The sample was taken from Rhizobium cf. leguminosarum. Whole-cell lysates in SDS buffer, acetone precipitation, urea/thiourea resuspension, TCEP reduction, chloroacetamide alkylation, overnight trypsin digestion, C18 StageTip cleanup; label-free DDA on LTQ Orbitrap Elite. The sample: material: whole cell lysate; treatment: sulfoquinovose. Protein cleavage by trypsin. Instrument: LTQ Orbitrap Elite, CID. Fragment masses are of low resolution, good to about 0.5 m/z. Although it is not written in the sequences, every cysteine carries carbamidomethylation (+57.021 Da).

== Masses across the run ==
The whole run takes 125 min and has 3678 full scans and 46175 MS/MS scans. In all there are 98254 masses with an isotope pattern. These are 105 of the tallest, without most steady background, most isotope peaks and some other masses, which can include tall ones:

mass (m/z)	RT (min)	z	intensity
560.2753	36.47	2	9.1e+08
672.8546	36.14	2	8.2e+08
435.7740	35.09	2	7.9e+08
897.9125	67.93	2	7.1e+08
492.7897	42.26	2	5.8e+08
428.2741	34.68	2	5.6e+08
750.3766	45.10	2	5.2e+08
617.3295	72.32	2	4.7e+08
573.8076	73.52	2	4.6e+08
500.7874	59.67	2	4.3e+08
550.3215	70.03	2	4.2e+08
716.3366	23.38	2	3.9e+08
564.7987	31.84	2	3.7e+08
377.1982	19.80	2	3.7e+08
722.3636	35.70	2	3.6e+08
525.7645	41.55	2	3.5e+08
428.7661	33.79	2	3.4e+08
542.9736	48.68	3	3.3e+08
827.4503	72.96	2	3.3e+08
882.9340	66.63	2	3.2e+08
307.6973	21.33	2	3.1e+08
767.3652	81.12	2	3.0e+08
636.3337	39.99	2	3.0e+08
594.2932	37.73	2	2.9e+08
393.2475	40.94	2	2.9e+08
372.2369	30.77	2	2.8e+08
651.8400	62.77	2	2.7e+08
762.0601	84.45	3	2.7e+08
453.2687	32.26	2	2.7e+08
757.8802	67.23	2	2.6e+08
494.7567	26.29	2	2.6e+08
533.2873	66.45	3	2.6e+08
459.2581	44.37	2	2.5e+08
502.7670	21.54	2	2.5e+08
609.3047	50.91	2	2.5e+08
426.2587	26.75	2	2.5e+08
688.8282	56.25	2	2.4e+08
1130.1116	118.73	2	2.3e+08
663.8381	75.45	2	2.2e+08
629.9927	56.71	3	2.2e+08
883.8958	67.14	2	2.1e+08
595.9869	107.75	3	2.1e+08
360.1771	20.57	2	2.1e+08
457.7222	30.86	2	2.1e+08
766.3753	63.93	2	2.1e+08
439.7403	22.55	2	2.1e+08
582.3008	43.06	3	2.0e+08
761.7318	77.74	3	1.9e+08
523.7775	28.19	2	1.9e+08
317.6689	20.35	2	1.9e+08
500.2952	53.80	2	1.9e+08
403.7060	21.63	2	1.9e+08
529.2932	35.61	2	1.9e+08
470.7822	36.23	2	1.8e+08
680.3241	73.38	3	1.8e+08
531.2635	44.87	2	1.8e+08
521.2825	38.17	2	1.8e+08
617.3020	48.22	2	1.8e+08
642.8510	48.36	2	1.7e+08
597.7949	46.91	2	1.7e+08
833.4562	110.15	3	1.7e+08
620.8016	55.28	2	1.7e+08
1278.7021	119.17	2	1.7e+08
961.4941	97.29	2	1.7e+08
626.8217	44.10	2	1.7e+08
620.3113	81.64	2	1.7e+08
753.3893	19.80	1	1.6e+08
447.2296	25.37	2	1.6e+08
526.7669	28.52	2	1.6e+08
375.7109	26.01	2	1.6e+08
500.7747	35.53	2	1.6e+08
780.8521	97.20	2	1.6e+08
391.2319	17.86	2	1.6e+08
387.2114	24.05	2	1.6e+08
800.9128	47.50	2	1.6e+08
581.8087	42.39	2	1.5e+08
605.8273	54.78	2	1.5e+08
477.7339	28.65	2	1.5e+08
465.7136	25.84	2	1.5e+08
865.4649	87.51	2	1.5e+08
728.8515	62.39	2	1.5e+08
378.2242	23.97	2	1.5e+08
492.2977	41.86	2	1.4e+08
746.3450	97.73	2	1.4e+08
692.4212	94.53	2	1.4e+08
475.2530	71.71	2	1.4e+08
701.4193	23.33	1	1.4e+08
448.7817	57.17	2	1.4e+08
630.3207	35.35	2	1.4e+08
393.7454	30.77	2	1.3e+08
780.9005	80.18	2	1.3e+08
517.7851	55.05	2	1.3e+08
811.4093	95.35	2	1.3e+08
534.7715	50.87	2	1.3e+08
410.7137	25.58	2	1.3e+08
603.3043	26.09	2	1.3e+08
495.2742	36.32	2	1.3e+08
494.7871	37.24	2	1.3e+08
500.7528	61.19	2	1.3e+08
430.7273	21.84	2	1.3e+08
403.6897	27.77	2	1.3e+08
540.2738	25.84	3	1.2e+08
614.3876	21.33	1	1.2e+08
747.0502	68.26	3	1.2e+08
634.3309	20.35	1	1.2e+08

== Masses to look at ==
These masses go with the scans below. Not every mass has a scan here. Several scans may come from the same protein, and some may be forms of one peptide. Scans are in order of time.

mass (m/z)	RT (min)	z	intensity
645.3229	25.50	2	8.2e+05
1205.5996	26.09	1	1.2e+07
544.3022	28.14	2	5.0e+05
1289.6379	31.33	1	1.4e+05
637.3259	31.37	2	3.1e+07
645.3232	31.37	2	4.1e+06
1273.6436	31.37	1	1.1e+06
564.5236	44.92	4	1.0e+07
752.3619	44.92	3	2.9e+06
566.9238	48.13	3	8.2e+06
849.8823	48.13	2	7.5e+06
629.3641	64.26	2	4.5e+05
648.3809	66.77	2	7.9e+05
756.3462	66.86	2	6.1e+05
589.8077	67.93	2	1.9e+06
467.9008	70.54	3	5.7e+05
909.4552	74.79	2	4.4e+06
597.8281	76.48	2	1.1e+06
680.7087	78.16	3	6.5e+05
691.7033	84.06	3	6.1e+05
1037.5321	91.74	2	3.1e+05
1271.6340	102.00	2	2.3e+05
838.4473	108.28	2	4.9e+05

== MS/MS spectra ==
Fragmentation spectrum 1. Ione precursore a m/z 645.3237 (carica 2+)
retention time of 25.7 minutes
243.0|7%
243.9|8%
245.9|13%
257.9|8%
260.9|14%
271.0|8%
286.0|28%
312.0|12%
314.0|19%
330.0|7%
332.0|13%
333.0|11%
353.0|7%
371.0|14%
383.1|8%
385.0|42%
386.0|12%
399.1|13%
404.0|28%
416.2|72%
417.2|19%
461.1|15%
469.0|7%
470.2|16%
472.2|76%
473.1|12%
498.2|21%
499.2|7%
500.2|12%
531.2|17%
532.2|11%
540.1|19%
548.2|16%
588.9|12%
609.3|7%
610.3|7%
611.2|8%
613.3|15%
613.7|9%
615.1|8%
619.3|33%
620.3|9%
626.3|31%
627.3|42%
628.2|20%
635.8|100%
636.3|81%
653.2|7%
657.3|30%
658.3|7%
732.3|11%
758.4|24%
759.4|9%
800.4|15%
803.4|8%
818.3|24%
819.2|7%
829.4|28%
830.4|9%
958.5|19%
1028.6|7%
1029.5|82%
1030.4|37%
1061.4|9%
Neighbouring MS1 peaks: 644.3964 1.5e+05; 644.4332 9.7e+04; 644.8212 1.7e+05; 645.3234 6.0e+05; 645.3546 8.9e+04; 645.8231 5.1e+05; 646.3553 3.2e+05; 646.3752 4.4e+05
Ranked matches:
1. IM[Oxidation]AEATGQPLDK: 99%
Matched peaks: 1029.5 y10, 636.3 parent-H2O++, 472.2 y4, 1030.4 y10 M+1, 657.3 y6, 829.4 y8, 758.4 y7, 818.3 b8, 314.0 b3-H2O, 958.5 y9, 800.4 b8-H2O, 461.1 b4, 332.0 b3, 588.9 y11++, 473.1 y4 M+1, 532.2 b5, 830.4 y8 M+1, 759.4 y7 M+1, 819.2 b8 M+1, 243.0 b2-H2O, 658.3 y6 M+1, 1028.6 b10

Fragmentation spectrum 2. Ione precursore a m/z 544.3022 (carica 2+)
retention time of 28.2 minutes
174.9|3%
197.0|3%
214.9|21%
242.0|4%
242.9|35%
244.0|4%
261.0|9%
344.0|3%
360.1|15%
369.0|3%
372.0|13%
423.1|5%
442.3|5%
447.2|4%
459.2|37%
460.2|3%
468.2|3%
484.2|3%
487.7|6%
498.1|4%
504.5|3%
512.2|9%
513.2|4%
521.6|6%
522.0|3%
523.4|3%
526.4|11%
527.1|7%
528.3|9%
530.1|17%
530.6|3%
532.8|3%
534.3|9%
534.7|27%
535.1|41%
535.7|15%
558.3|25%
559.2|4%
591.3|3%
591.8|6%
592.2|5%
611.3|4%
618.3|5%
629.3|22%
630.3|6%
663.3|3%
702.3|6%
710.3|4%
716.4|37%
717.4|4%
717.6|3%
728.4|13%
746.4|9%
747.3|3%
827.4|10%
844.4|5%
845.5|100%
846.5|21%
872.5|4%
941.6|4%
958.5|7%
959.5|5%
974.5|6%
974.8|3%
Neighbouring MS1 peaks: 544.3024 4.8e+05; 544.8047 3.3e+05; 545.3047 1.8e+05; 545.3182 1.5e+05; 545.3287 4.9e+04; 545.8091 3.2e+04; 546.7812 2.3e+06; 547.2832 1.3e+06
Ranked matches:
1. LEESAVVVNK: 99%
Matched peaks: 845.5 y8, 535.1 parent-H2O++, 459.2 y4 or b4, 716.4 y7, 242.9 b2, 558.3 y5, 629.3 y6 or b6, 846.5 y8 M+1, 214.9 a2, 530.1 b5, 360.1 y3, 372.0 b3, 728.4 b7, 827.4 b8, 261.0 y2, 512.2 b5-H2O, 974.5 y9, 710.3 b7-H2O, 717.4 y7 M+1, 559.2 y5 M+1, 941.6 b9, 344.0 a3

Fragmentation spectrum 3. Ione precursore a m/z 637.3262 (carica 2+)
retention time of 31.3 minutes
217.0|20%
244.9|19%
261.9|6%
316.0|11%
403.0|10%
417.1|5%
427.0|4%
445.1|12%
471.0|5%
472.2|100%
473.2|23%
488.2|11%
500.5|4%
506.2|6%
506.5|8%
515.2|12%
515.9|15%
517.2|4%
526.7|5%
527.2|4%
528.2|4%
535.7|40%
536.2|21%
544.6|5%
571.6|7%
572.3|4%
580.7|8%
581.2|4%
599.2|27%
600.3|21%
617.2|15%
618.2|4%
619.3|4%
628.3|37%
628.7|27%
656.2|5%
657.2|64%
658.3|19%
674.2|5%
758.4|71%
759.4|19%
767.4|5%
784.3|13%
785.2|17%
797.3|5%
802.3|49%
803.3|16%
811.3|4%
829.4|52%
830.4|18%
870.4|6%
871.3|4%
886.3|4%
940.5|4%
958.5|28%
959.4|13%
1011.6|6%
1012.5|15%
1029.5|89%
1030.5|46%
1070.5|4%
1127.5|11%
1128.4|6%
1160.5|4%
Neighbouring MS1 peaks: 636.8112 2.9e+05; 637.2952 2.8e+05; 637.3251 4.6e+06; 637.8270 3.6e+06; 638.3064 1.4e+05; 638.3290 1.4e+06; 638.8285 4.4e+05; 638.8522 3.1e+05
Compared with scan 1, the neutral mass is about 16.00 Da lighter. Recurring here: that scan's y4, y6, y7, y8, y9 and y10. Moved by the same mass, divided by the ion's charge: that scan's b3 to 316.0, b4 to 445.1, b8 to 802.3, b10 to 1012.5, y11++ to 580.7.
Ranked matches:
1. IMAEATGQPLDK: 99%
Matched peaks: 472.2 y4, 1029.5 y10, 758.4 y7, 657.2 y6, 829.4 y8, 802.3 b8, 1030.5 y10 M+1, 628.3 parent-H2O++, 958.5 y9, 599.2 b6-H2O, 473.2 y4 M+1, 217.0 a2, 658.3 y6 M+1, 759.4 y7 M+1, 244.9 b2, 830.4 y8 M+1, 785.2 b8-NH3, 803.3 b8 M+1, 617.2 b6, 1012.5 b10, 784.3 b8-H2O, 959.4 y9 M+1, 445.1 b4, 515.2 y10++, 316.0 b3, 1127.5 b11, 488.2 a5, 580.7 y11++, 1128.4 b11 M+1, 261.9 y2, 1011.6 y10-H2O, 417.1 a4, 674.2 b7, 656.2 b7-H2O, 811.3 y8-H2O, 940.5 y9-H2O, 1160.5 y11, 427.0 b4-H2O, 618.2 b6 M+1

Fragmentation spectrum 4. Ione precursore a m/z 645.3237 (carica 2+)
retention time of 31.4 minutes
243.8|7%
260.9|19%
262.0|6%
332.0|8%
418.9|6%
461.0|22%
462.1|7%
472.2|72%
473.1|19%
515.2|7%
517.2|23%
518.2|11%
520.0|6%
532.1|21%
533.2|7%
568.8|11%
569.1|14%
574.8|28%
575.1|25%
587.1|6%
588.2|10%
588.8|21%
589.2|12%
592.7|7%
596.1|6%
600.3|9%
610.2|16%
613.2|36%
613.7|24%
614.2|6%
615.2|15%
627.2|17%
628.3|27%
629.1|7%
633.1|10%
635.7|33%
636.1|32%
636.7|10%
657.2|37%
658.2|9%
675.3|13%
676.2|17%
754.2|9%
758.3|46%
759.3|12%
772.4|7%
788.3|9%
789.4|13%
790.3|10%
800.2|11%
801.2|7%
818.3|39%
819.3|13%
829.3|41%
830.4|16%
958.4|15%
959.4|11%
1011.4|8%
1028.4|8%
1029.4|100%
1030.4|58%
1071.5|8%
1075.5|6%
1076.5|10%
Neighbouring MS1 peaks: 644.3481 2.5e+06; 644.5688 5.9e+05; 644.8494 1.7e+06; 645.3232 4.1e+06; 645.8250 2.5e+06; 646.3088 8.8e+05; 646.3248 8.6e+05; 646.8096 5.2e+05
Same precursor as scan 1, but 6 min later. Recurring here: scan 1's b10, y4, y6, y7, y8, y9, y10 and y11++.
Ranked matches:
1. IM[Oxidation]AEATGQPLDK: 99%
Matched peaks: 1029.4 y10, 472.2 y4, 1030.4 y10 M+1, 758.3 y7, 829.3 y8, 818.3 b8, 657.2 y6, 636.1 parent-H2O++, 461.0 b4, 588.8 y11++, 532.1 b5, 473.1 y4 M+1, 260.9 b2, 830.4 y8 M+1, 958.4 y9, 615.2 b6-H2O, 819.3 b8 M+1, 759.3 y7 M+1, 800.2 b8-H2O, 959.4 y9 M+1, 633.1 b6, 658.2 y6 M+1, 600.3 y5, 332.0 b3, 1028.4 b10, 533.2 b5 M+1, 462.1 b4 M+1, 262.0 y2

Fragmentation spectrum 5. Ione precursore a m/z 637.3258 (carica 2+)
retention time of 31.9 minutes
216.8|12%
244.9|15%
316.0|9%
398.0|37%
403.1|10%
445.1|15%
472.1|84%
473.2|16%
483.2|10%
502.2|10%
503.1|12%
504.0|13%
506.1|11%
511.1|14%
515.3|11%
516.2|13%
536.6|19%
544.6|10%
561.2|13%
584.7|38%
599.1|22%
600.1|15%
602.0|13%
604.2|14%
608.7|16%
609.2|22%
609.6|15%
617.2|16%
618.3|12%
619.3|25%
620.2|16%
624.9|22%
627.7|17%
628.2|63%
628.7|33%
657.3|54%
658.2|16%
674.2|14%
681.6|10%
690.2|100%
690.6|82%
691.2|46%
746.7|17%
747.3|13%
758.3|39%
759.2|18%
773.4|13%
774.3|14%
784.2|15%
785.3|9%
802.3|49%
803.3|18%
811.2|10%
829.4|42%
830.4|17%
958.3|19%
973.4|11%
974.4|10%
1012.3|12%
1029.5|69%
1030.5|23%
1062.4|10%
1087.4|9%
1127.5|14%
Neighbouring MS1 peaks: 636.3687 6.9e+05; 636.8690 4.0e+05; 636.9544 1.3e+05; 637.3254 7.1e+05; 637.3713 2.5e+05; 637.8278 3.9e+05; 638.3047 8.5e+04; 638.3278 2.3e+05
The same precursor as scan 3. The peaks in common include scan 3's b11, y4, y6, y7, y8, y9, y10 and y10++.
Ranked matches:
1. IMAEATGQPLDK: 99%
Matched peaks: 472.1 y4, 1029.5 y10, 628.2 parent-H2O++, 657.3 y6, 802.3 b8, 829.4 y8, 758.3 y7, 1030.5 y10 M+1, 599.1 b6-H2O, 958.3 y9, 803.3 b8 M+1, 759.2 y7 M+1, 830.4 y8 M+1, 473.2 y4 M+1, 658.2 y6 M+1, 617.2 b6, 784.2 b8-H2O, 445.1 b4, 674.2 b7, 774.3 a8, 1127.5 b11, 516.2 b5, 515.3 y10++, 316.0 b3

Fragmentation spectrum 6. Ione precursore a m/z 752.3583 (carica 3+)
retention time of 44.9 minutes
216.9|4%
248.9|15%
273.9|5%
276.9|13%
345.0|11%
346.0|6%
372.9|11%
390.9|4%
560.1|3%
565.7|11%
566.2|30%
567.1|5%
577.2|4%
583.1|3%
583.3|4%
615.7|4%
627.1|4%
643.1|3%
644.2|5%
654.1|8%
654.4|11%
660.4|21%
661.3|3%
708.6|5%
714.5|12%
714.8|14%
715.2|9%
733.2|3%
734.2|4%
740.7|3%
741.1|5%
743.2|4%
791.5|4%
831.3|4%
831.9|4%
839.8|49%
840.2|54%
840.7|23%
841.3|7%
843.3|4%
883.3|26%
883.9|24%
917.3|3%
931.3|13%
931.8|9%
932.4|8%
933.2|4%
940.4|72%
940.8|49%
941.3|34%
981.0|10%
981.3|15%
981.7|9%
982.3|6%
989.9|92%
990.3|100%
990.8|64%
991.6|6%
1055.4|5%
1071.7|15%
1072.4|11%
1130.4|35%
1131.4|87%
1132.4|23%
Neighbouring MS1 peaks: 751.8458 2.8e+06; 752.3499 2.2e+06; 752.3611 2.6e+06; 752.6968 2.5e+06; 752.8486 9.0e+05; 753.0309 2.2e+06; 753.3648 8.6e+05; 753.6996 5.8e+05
Ranked matches:
1. IYVNSPGGHVESGDSIHDMIK: 90%
Matched peaks: 990.3 y19++, 940.4 y18++, 840.2 y16++, 883.3 y17++, 1071.7 y20++, 714.8 y20+++, 276.9 b2, 981.0 y19-H2O++, 843.3 y7, 791.5 y15++

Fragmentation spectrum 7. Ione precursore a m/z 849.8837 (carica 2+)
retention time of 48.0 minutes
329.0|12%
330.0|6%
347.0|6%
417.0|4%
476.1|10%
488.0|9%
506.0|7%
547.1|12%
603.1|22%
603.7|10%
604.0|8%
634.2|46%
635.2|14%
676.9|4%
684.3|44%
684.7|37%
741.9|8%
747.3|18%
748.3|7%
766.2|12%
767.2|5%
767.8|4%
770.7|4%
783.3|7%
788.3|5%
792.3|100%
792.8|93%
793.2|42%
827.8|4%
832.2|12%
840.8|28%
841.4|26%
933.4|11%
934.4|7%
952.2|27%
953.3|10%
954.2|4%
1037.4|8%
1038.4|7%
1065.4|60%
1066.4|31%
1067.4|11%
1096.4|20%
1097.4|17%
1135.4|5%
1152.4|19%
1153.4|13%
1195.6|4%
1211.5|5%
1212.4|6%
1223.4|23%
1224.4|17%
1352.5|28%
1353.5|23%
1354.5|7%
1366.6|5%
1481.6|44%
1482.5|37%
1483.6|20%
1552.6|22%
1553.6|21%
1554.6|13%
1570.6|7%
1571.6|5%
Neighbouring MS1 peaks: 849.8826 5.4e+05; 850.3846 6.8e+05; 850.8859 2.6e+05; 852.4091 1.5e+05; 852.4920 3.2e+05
Ranked matches:
1. DTDRDYWLSAEEAK: 99%
Matched peaks: 792.3 y13++, 1065.4 b8, 634.2 y6, 1481.6 b12, 684.3 y11++, 1066.4 b8 M+1, 840.8 parent-H2O++, 1352.5 b11, 952.2 b7, 1353.5 b11 M+1, 1223.4 b10, 1552.6 b13, 603.1 b5, 1553.6 b13 M+1, 1096.4 y9, 1152.4 b9, 747.3 y7, 1097.4 y9 M+1, 1224.4 b10 M+1, 635.2 y6 M+1, 1153.4 b9 M+1, 766.2 b6, 329.0 y3-H2O, 547.1 y5, 933.4 y8, 476.1 y4, 953.3 b7 M+1, 488.0 b4, 1037.4 a8, 741.9 y12++, 783.3 y13-H2O++, 347.0 y3, 1135.4 b9-NH3, 767.2 b6 M+1, 1211.5 y10

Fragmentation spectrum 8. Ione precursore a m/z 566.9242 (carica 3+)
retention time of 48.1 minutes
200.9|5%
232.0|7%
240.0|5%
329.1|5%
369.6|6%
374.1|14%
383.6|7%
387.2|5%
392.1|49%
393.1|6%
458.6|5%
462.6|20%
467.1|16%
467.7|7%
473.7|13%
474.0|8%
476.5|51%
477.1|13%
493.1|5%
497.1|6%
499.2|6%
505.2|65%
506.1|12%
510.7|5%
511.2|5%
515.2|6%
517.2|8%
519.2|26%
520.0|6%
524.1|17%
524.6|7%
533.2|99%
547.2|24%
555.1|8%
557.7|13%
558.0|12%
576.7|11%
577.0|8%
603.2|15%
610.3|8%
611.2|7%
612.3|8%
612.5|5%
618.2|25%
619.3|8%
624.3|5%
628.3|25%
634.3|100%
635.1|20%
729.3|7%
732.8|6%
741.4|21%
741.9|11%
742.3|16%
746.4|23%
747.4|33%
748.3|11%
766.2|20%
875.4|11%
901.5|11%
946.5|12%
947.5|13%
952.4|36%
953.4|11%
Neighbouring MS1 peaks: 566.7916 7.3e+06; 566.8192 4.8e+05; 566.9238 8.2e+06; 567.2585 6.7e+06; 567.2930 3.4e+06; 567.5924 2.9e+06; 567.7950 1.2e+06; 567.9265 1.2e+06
Same neutral mass as scan 7, at another charge and at about the same time. Shared peaks include scan 7's b5, b6, b7, y5, y6 and y7.
Ranked matches:
1. DTDRDYWLSAEEAK: 99%
Matched peaks: 634.3 y6, 533.2 b8++, 476.5 b7++, 952.4 b7, 747.4 y7, 547.2 y5, 741.4 b12++, 635.1 y6 M+1, 766.2 b6, 467.1 y8++, 603.2 b5, 374.1 y7++, 953.4 b7 M+1, 576.7 b9++, 612.3 b10++, 329.1 y3-H2O

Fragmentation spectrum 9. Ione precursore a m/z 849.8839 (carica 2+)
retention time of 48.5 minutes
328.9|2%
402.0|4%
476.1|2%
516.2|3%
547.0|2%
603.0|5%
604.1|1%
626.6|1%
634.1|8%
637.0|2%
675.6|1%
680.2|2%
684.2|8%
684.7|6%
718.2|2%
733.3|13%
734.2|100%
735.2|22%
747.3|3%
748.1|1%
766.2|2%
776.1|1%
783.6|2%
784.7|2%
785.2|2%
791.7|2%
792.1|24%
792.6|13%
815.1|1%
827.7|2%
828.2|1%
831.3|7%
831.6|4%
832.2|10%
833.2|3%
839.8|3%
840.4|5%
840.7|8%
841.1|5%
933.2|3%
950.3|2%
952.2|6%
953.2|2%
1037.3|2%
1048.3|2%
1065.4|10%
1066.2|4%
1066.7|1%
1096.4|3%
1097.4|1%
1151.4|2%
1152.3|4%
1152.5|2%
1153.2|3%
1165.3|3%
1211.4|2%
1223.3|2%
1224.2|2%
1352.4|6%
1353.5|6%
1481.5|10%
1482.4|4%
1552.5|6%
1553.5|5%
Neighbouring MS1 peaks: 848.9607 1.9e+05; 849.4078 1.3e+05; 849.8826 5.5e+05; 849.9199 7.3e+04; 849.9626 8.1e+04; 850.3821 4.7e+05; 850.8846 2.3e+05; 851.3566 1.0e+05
The same precursor as scan 7. Shared peaks include scan 7's y5, y6, y7, y8, y9, y10, y11++ and y13++.
Ranked matches:
1. DTDRDYWLSAEEAK: 99%
Matched peaks: 792.1 y13++, 1481.5 b12, 1065.4 b8, 684.2 y11++, 840.7 parent-H2O++, 634.1 y6, 1552.5 b13, 1352.4 b11, 952.2 b7, 1353.5 b11 M+1, 1553.5 b13 M+1, 603.0 b5, 1066.2 b8 M+1, 1152.3 b9, 1096.4 y9, 747.3 y7, 933.2 y8, 547.0 y5, 953.2 b7 M+1, 1037.3 a8, 1211.4 y10, 1223.3 b10, 328.9 y3-H2O, 476.1 y4, 1048.3 b8-NH3, 1097.4 y9 M+1, 604.1 b5 M+1

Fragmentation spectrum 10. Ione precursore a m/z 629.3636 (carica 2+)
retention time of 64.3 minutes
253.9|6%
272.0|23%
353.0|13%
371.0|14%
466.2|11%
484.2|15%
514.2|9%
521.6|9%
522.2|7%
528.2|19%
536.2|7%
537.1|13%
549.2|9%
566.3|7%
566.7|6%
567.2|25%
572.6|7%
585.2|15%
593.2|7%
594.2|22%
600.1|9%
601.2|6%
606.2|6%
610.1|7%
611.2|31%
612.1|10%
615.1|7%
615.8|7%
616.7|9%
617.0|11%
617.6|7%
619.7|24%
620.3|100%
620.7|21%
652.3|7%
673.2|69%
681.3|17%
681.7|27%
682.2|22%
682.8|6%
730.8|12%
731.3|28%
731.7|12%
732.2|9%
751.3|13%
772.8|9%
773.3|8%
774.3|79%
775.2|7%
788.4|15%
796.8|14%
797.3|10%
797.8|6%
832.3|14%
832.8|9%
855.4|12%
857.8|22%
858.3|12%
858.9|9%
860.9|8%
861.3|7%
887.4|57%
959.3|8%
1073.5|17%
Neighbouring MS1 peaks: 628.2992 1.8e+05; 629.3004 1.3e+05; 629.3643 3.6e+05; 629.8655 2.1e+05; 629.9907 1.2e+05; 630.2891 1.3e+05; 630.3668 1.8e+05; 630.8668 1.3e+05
Ranked matches:
1. IASVLTPGQLMK: 99%
Matched peaks: 620.3 parent-H2O++, 774.3 y7, 673.2 y6, 887.4 y8, 567.2 b6-H2O, 272.0 b3, 682.2 b7, 1073.5 y10, 484.2 b5, 585.2 b6, 371.0 b4, 353.0 b4-H2O, 537.1 y10++, 466.2 b5-H2O, 775.2 y7 M+1, 253.9 b3-H2O

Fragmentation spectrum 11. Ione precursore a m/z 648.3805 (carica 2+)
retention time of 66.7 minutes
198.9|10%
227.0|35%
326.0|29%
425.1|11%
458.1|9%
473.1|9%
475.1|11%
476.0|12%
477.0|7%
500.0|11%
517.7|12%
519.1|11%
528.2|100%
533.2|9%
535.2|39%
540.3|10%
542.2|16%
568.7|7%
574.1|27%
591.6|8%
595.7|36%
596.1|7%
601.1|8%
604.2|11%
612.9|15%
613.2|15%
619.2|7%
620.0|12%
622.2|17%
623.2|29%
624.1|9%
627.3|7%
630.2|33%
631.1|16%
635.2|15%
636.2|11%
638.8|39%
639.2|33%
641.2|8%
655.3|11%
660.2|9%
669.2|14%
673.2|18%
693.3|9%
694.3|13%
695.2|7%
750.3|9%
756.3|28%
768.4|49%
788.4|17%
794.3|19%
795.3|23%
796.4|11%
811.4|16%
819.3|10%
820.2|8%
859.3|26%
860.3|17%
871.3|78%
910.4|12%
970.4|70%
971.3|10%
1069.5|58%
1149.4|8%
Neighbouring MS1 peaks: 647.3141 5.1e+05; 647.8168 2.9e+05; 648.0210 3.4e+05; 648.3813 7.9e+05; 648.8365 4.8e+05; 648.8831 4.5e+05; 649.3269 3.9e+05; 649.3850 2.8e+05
Ranked matches:
1. ILVVDDIPANVK: 99%
Matched peaks: 528.2 y5, 871.3 y8, 970.4 y9, 1069.5 y10, 768.4 b7, 535.2 y10++, 227.0 b2, 639.2 parent-H2O++, 326.0 b3, 756.3 y7, 655.3 b6, 425.1 b4, 540.3 b5, 971.3 y9 M+1, 750.3 b7-H2O, 1149.4 b11, 641.2 y6, 591.6 y11++, 627.3 a6

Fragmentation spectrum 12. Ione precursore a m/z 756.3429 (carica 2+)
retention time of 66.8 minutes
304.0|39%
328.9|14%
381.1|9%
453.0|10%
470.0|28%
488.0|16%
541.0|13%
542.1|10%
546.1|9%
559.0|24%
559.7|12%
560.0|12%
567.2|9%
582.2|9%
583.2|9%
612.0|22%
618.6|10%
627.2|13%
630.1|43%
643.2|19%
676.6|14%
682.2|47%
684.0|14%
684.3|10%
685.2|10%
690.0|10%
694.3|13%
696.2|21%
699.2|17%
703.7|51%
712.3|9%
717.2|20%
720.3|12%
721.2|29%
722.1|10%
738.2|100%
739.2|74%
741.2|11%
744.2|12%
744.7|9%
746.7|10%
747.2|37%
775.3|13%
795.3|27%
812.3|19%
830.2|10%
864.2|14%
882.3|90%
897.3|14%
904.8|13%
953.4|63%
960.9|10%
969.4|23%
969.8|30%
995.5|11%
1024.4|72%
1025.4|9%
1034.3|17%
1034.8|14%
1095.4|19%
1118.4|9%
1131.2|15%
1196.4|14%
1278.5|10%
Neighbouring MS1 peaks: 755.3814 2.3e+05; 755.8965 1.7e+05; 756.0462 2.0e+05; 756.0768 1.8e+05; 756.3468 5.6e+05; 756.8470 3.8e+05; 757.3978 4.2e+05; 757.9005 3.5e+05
Ranked matches:
1. DAETAAASLDDAFSK: 99%
Matched peaks: 882.3 y8, 1024.4 y10, 953.4 y9, 682.2 y6, 630.1 b7, 747.2 parent-H2O++, 470.0 b5-H2O, 795.3 y7, 559.0 b6, 612.0 b7-H2O, 717.2 b8, 1095.4 y11, 812.3 b9-H2O, 699.2 b8-H2O, 488.0 b5, 1131.2 b12, 1196.4 y12, 541.0 b6-H2O, 830.2 b9, 1278.5 b13, 567.2 y5, 1025.4 y10 M+1, 381.1 y3

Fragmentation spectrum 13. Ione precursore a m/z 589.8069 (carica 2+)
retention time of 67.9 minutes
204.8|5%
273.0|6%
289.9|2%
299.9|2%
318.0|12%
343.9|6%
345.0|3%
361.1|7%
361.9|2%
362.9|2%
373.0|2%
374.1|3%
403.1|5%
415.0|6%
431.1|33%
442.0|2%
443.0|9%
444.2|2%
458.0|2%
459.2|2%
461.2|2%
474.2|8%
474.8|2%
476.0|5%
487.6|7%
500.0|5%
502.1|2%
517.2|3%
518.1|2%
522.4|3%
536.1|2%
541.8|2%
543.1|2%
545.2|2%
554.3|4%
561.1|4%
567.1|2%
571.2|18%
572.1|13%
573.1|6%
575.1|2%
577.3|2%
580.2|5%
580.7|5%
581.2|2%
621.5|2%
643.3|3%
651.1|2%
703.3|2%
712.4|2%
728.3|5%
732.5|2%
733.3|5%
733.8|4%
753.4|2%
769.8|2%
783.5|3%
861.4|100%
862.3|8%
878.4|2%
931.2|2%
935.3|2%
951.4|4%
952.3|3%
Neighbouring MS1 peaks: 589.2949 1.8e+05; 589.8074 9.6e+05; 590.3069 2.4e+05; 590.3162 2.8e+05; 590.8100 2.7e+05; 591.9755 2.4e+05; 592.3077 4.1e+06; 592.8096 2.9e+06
Ranked matches:
1. FGIPLDEYPK: 55%
Matched peaks: 861.4 y7, 431.1 y7++, 318.0 b3, 862.3 y7 M+1, 415.0 b4, 204.8 b2, 643.3 b6, 536.1 y4, 299.9 b3-H2O

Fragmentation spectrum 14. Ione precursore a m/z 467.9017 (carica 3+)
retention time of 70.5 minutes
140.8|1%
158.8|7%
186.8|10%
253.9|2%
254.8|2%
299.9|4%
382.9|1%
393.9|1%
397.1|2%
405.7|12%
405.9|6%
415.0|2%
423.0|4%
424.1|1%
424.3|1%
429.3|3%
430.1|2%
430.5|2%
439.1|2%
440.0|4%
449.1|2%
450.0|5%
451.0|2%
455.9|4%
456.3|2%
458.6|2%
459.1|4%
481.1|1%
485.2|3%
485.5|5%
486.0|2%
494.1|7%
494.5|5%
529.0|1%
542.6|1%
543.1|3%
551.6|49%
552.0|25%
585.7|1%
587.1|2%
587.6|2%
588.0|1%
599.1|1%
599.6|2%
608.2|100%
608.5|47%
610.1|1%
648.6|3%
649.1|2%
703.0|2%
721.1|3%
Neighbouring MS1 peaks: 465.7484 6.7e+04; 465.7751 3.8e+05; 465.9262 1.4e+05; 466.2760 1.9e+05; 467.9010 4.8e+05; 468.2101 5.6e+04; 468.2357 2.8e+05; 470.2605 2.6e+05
Ranked matches:
1. DALDQHLWTFR: 95%
Matched peaks: 608.2 y9++, 551.6 y8++, 405.7 y9+++, 186.8 b2, 494.1 y7++, 423.0 y3, 299.9 b3, 543.1 b5, 424.1 y3 M+1

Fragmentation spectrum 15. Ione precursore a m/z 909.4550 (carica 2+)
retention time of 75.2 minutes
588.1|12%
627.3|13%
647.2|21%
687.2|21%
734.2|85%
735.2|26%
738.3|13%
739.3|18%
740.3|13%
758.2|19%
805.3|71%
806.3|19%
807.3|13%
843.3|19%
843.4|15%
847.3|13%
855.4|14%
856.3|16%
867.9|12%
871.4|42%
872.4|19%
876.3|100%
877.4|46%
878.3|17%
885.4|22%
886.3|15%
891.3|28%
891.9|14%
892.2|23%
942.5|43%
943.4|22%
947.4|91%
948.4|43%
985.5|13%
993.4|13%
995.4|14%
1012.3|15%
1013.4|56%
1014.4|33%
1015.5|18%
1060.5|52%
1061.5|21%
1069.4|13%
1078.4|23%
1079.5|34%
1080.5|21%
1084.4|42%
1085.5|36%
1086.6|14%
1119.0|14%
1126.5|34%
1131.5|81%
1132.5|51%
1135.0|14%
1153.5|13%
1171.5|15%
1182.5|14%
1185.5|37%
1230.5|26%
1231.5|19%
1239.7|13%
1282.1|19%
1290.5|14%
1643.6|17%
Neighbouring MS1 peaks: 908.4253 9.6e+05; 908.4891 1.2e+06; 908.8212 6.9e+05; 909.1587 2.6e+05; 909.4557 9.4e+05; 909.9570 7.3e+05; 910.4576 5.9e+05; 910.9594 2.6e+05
Ranked matches:
1. VCSQLVALAAASDEDIR: 99%
Matched peaks: 876.3 y8, 947.4 y9, 734.2 y6, 1131.5 y11, 805.3 y7, 1013.4 b10, 1060.5 y10, 1132.5 y11 M+1, 877.4 y8 M+1, 942.5 b9, 948.4 y9 M+1, 871.4 b8, 1084.4 b11, 1085.5 b11 M+1, 1014.4 b10 M+1, 735.2 y6 M+1, 1230.5 y12, 943.4 b9 M+1, 647.2 y5, 1061.5 y10 M+1, 687.2 b6, 806.3 y7 M+1, 1231.5 y12 M+1, 758.2 b7, 872.4 b8 M+1, 1643.6 b16, 843.4 a8, 1171.5 b12, 995.4 b10-H2O, 1153.5 b12-H2O, 985.5 a10, 588.1 b5

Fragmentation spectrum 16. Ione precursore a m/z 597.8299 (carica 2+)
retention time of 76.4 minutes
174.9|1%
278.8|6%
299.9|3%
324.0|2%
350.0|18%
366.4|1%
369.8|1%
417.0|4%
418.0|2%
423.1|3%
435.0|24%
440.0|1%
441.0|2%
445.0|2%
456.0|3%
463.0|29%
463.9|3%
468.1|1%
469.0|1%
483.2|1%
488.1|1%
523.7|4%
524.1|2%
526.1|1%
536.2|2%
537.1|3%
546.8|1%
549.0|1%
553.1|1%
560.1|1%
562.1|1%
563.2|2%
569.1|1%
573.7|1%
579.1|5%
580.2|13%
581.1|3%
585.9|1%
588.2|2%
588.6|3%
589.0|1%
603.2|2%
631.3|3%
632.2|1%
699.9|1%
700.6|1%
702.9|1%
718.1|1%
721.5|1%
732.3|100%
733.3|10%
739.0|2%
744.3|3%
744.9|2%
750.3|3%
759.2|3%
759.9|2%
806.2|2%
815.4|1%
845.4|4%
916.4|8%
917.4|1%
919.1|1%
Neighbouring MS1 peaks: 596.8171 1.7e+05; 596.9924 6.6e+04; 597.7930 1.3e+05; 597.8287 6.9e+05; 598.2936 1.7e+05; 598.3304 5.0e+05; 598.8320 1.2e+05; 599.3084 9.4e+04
Ranked matches:
1. YDAIPVFITR: 99%
Matched peaks: 732.3 y6, 463.0 b4, 435.0 a4, 350.0 b3, 733.3 y6 M+1, 916.4 y8, 278.8 b2, 845.4 y7, 631.3 a6, 423.1 y7++, 463.9 b4 M+1, 445.0 b4-H2O, 917.4 y8 M+1

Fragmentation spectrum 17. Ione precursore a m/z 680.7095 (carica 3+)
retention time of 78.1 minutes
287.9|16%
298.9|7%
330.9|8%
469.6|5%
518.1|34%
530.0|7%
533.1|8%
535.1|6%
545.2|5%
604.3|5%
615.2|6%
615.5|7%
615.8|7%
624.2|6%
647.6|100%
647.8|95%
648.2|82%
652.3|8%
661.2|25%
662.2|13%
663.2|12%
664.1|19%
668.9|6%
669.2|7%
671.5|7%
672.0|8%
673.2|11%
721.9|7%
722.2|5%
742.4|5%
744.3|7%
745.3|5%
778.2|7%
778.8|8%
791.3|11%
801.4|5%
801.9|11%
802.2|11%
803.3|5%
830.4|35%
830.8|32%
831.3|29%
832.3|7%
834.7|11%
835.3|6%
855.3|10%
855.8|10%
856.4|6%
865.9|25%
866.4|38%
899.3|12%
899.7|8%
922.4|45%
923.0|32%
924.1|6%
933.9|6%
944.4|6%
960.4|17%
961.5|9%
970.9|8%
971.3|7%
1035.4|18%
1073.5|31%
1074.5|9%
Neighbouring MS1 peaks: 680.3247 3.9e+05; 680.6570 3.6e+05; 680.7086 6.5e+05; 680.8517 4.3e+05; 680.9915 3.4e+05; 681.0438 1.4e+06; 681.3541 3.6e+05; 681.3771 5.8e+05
Ranked matches:
1. VPLAGCGILGSAAALDKDIAK: 90%
Matched peaks: 647.8 y20+++, 922.4 y19++, 866.4 y18++, 830.4 y17++, 287.9 y5++, 801.9 y16++, 855.8 b18++, 970.9 y20++, 671.5 y6-H2O, 721.9 y15++

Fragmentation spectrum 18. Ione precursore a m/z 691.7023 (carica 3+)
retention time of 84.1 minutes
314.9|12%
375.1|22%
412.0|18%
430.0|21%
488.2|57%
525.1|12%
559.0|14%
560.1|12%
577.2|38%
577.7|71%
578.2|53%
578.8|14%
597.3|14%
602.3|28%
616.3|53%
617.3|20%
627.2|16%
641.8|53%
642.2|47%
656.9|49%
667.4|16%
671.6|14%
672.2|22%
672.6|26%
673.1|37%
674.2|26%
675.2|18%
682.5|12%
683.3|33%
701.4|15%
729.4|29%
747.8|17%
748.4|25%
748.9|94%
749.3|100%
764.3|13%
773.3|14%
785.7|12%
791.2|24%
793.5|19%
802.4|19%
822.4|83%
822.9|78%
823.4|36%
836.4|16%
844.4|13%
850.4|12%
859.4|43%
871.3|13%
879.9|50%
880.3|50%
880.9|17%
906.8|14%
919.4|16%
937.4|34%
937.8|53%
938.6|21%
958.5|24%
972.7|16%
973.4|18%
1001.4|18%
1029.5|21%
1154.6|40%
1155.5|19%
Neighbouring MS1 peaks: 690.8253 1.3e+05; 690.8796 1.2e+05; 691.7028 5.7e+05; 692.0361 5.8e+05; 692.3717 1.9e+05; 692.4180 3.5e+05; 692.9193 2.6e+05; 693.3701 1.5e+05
Ranked matches:
1. AGADDFLTKPVNDLQLISR: 99%
Matched peaks: 749.3 y13++, 822.4 y14++, 577.7 y10++, 488.2 y4, 616.3 y5, 641.8 y11++, 937.8 y16++, 879.9 y15++, 1154.6 y10, 577.2 b6, 673.1 b13++, 729.4 y6, 791.2 b8, 958.5 y8, 375.1 y3, 672.2 b7-H2O, 430.0 b5, 617.3 y5 M+1, 793.5 b15++, 1155.5 y10 M+1, 1001.4 y18++, 973.4 y17++, 919.4 b9, 773.3 b8-H2O, 844.4 y7, 850.4 b16++

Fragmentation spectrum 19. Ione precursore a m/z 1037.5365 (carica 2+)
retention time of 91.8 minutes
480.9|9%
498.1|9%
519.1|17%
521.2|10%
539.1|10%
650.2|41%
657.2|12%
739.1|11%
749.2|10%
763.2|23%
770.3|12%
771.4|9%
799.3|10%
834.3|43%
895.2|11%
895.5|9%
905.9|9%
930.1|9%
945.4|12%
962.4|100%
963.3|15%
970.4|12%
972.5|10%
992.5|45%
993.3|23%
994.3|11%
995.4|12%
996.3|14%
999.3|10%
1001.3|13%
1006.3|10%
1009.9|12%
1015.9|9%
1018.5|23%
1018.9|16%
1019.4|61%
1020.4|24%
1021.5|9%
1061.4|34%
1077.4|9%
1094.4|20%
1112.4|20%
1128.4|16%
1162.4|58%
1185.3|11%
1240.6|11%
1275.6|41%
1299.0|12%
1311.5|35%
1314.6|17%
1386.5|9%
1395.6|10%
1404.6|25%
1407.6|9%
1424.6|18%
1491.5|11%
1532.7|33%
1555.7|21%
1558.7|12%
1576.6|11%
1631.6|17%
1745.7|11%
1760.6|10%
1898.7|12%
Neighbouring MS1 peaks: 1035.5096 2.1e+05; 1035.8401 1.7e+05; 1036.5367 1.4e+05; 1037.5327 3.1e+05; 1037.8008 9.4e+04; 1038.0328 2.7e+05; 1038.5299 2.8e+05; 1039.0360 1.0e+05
Ranked matches:
1. TNINVQELTVQALMTENR: 99%
Matched peaks: 962.4 y8, 1162.4 y10, 834.3 y7, 650.2 y5, 1275.6 y11, 1311.5 b12, 1061.4 y9, 1532.7 y13, 1404.6 y12, 763.2 y6, 1555.7 b14, 1094.4 b10-H2O, 1112.4 b10, 1424.6 b13, 519.1 y4, 1631.6 y14, 963.3 y8 M+1, 996.3 b9-NH3, 995.4 b9-H2O, 1745.7 y15, 1240.6 b11, 895.2 b8-NH3, 799.3 b7, 930.1 y16++, 1407.6 b13-NH3

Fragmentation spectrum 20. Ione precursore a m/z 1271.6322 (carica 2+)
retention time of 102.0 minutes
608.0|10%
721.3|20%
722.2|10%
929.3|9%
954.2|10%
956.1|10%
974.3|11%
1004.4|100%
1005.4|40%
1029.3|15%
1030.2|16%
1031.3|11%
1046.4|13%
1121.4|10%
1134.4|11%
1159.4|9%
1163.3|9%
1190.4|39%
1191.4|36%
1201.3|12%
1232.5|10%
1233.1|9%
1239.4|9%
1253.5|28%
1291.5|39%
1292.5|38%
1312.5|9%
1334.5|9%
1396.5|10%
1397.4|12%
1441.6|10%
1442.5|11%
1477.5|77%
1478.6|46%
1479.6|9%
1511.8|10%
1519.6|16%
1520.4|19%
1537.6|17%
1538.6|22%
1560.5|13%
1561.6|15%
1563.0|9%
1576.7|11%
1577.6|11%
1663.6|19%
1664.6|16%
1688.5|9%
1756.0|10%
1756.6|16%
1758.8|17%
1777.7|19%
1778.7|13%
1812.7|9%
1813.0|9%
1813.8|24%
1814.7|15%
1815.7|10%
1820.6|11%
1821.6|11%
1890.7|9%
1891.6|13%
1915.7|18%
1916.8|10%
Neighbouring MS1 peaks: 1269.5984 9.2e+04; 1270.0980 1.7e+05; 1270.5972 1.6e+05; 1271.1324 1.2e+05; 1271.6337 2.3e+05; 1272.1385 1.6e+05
Ranked matches:
1. EYASSIINSVWTGEPSVIYGNVR picked at isotope +1: 95%
Matched peaks: 1004.4 y9, 1477.5 y13, 1478.6 y13 M+1, 1005.4 y9 M+1, 1291.5 y12, 1190.4 y11, 1292.5 y12 M+1, 1191.4 y11 M+1, 721.3 y6, 1777.7 y16, 1663.6 y15, 1915.7 b18-H2O, 1537.6 b14, 1519.6 b14-H2O, 1664.6 y15 M+1, 1891.6 y17 M+1, 1046.4 b10-H2O, 1778.7 y16 M+1, 1577.6 y14 M+1, 1576.7 y14, 1821.6 b17 M+1, 1820.6 b17, 1232.5 b11-H2O, 722.2 y6 M+1, 608.0 y5, 1890.7 y17, 1334.5 b12-NH3

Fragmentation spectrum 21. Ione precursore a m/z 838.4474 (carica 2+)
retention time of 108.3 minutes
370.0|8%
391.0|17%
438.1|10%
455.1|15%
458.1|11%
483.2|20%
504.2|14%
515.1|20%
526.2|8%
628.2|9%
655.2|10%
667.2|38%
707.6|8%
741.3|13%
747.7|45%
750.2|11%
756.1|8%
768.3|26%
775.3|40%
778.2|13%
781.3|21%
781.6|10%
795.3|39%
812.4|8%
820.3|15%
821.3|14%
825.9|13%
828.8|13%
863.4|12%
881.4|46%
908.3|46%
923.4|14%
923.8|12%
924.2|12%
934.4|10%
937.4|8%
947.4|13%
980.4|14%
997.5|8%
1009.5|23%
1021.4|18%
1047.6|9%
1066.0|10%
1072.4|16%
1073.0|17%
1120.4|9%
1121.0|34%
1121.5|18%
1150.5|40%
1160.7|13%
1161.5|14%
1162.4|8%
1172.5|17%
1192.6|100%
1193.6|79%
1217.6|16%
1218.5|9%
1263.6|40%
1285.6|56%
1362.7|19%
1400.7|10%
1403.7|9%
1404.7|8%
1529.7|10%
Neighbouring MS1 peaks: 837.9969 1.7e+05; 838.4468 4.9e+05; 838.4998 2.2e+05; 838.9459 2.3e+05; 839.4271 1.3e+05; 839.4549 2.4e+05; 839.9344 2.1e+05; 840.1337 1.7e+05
Ranked matches:
1. GGAQVLELLQYLDEK: 99%
Matched peaks: 1285.6 b12, 881.4 b9, 908.3 y7, 1263.6 y10, 1150.5 y9, 795.3 y6, 667.2 y5, 768.3 b8, 1009.5 b10, 781.3 y13++, 1362.7 y11, 1021.4 y8, 391.0 y3, 1172.5 b11, 504.2 y4, 778.2 y6-NH3, 863.4 b9-H2O, 750.2 b8-H2O, 1400.7 b13, 1529.7 b14, 655.2 b7, 526.2 b6

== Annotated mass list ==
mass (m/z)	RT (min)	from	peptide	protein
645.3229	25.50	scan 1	IM[Oxidation]AEATGQPLDK	clpP
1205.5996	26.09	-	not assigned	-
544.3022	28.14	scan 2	LEESAVVVNK	Alpha-glucosidase/alpha-galactosidase (A0A4Q8XSY7)
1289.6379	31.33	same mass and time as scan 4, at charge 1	IM[Oxidation]AEATGQPLDK	clpP
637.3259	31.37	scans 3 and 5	IMAEATGQPLDK	clpP
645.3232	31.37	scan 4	IM[Oxidation]AEATGQPLDK	clpP
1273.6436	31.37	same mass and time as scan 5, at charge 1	IMAEATGQPLDK	clpP
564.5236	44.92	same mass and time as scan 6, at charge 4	IYVNSPGGHVESGDSIHDMIK	clpP
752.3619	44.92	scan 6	IYVNSPGGHVESGDSIHDMIK	clpP
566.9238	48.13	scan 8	DTDRDYWLSAEEAK	clpP
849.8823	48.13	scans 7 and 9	DTDRDYWLSAEEAK	clpP
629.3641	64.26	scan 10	IASVLTPGQLMK	celR2
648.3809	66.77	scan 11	ILVVDDIPANVK	celR2
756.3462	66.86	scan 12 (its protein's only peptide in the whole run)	DAETAAASLDDAFSK	ftsQ (rests on one peptide)
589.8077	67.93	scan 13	FGIPLDEYPK (uncertain)	Alpha-glucosidase/alpha-galactosidase (A0A4Q8XSY7), if the peptide is right
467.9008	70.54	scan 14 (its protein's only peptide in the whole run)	DALDQHLWTFR	DNA polymerase III subunit chi (A0A154IJD3) (rests on one peptide)
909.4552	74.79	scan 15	VCSQLVALAAASDEDIR	clpP
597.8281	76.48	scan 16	YDAIPVFITR	ddl
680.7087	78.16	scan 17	VPLAGCGILGSAAALDKDIAK	ddl
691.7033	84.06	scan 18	AGADDFLTKPVNDLQLISR	celR2
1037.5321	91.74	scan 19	TNINVQELTVQALMTENR	Alpha-glucosidase/alpha-galactosidase (A0A4Q8XSY7)
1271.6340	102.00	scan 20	EYASSIINSVWTGEPSVIYGNVR picked at isotope +1	Alpha-glucosidase/alpha-galactosidase (A0A4Q8XSY7)
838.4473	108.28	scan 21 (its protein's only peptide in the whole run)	GGAQVLELLQYLDEK	ParA family protein (A0ABD7PTQ9) (rests on one peptide)

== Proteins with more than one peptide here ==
- Scans 1, 3, 4, 5, 6, 7, 8, 9 and 15: 4 peptides of ATP-dependent Clp protease proteolytic subunit (clpP, A0A179BRI5, Rhizobium leguminosarum). These scans cover residues 43-80, 151-162 and 166-179 of its 194 residues.
- Scans 2, 19 and 20: 3 peptides of Alpha-glucosidase/alpha-galactosidase (ELI03_28975, A0A4Q8XSY7, Rhizobium leguminosarum). These scans cover residues 46-55, 324-346 and 389-406 of its 456 residues. Scan 13 may belong here too.
- Scans 10, 11 and 18: 3 peptides of diguanylate cyclase (celR2, Q9X575, Rhizobium leguminosarum). These scans cover residues 5-16, 97-115 and 424-435 of its 457 residues.
- Scans 16 and 17: 2 peptides of D-alanine--D-alanine ligase (ddl, A0ABF7QMQ0, Rhizobium leguminosarum). These scans cover residues 40-49 and 123-143 of its 357 residues.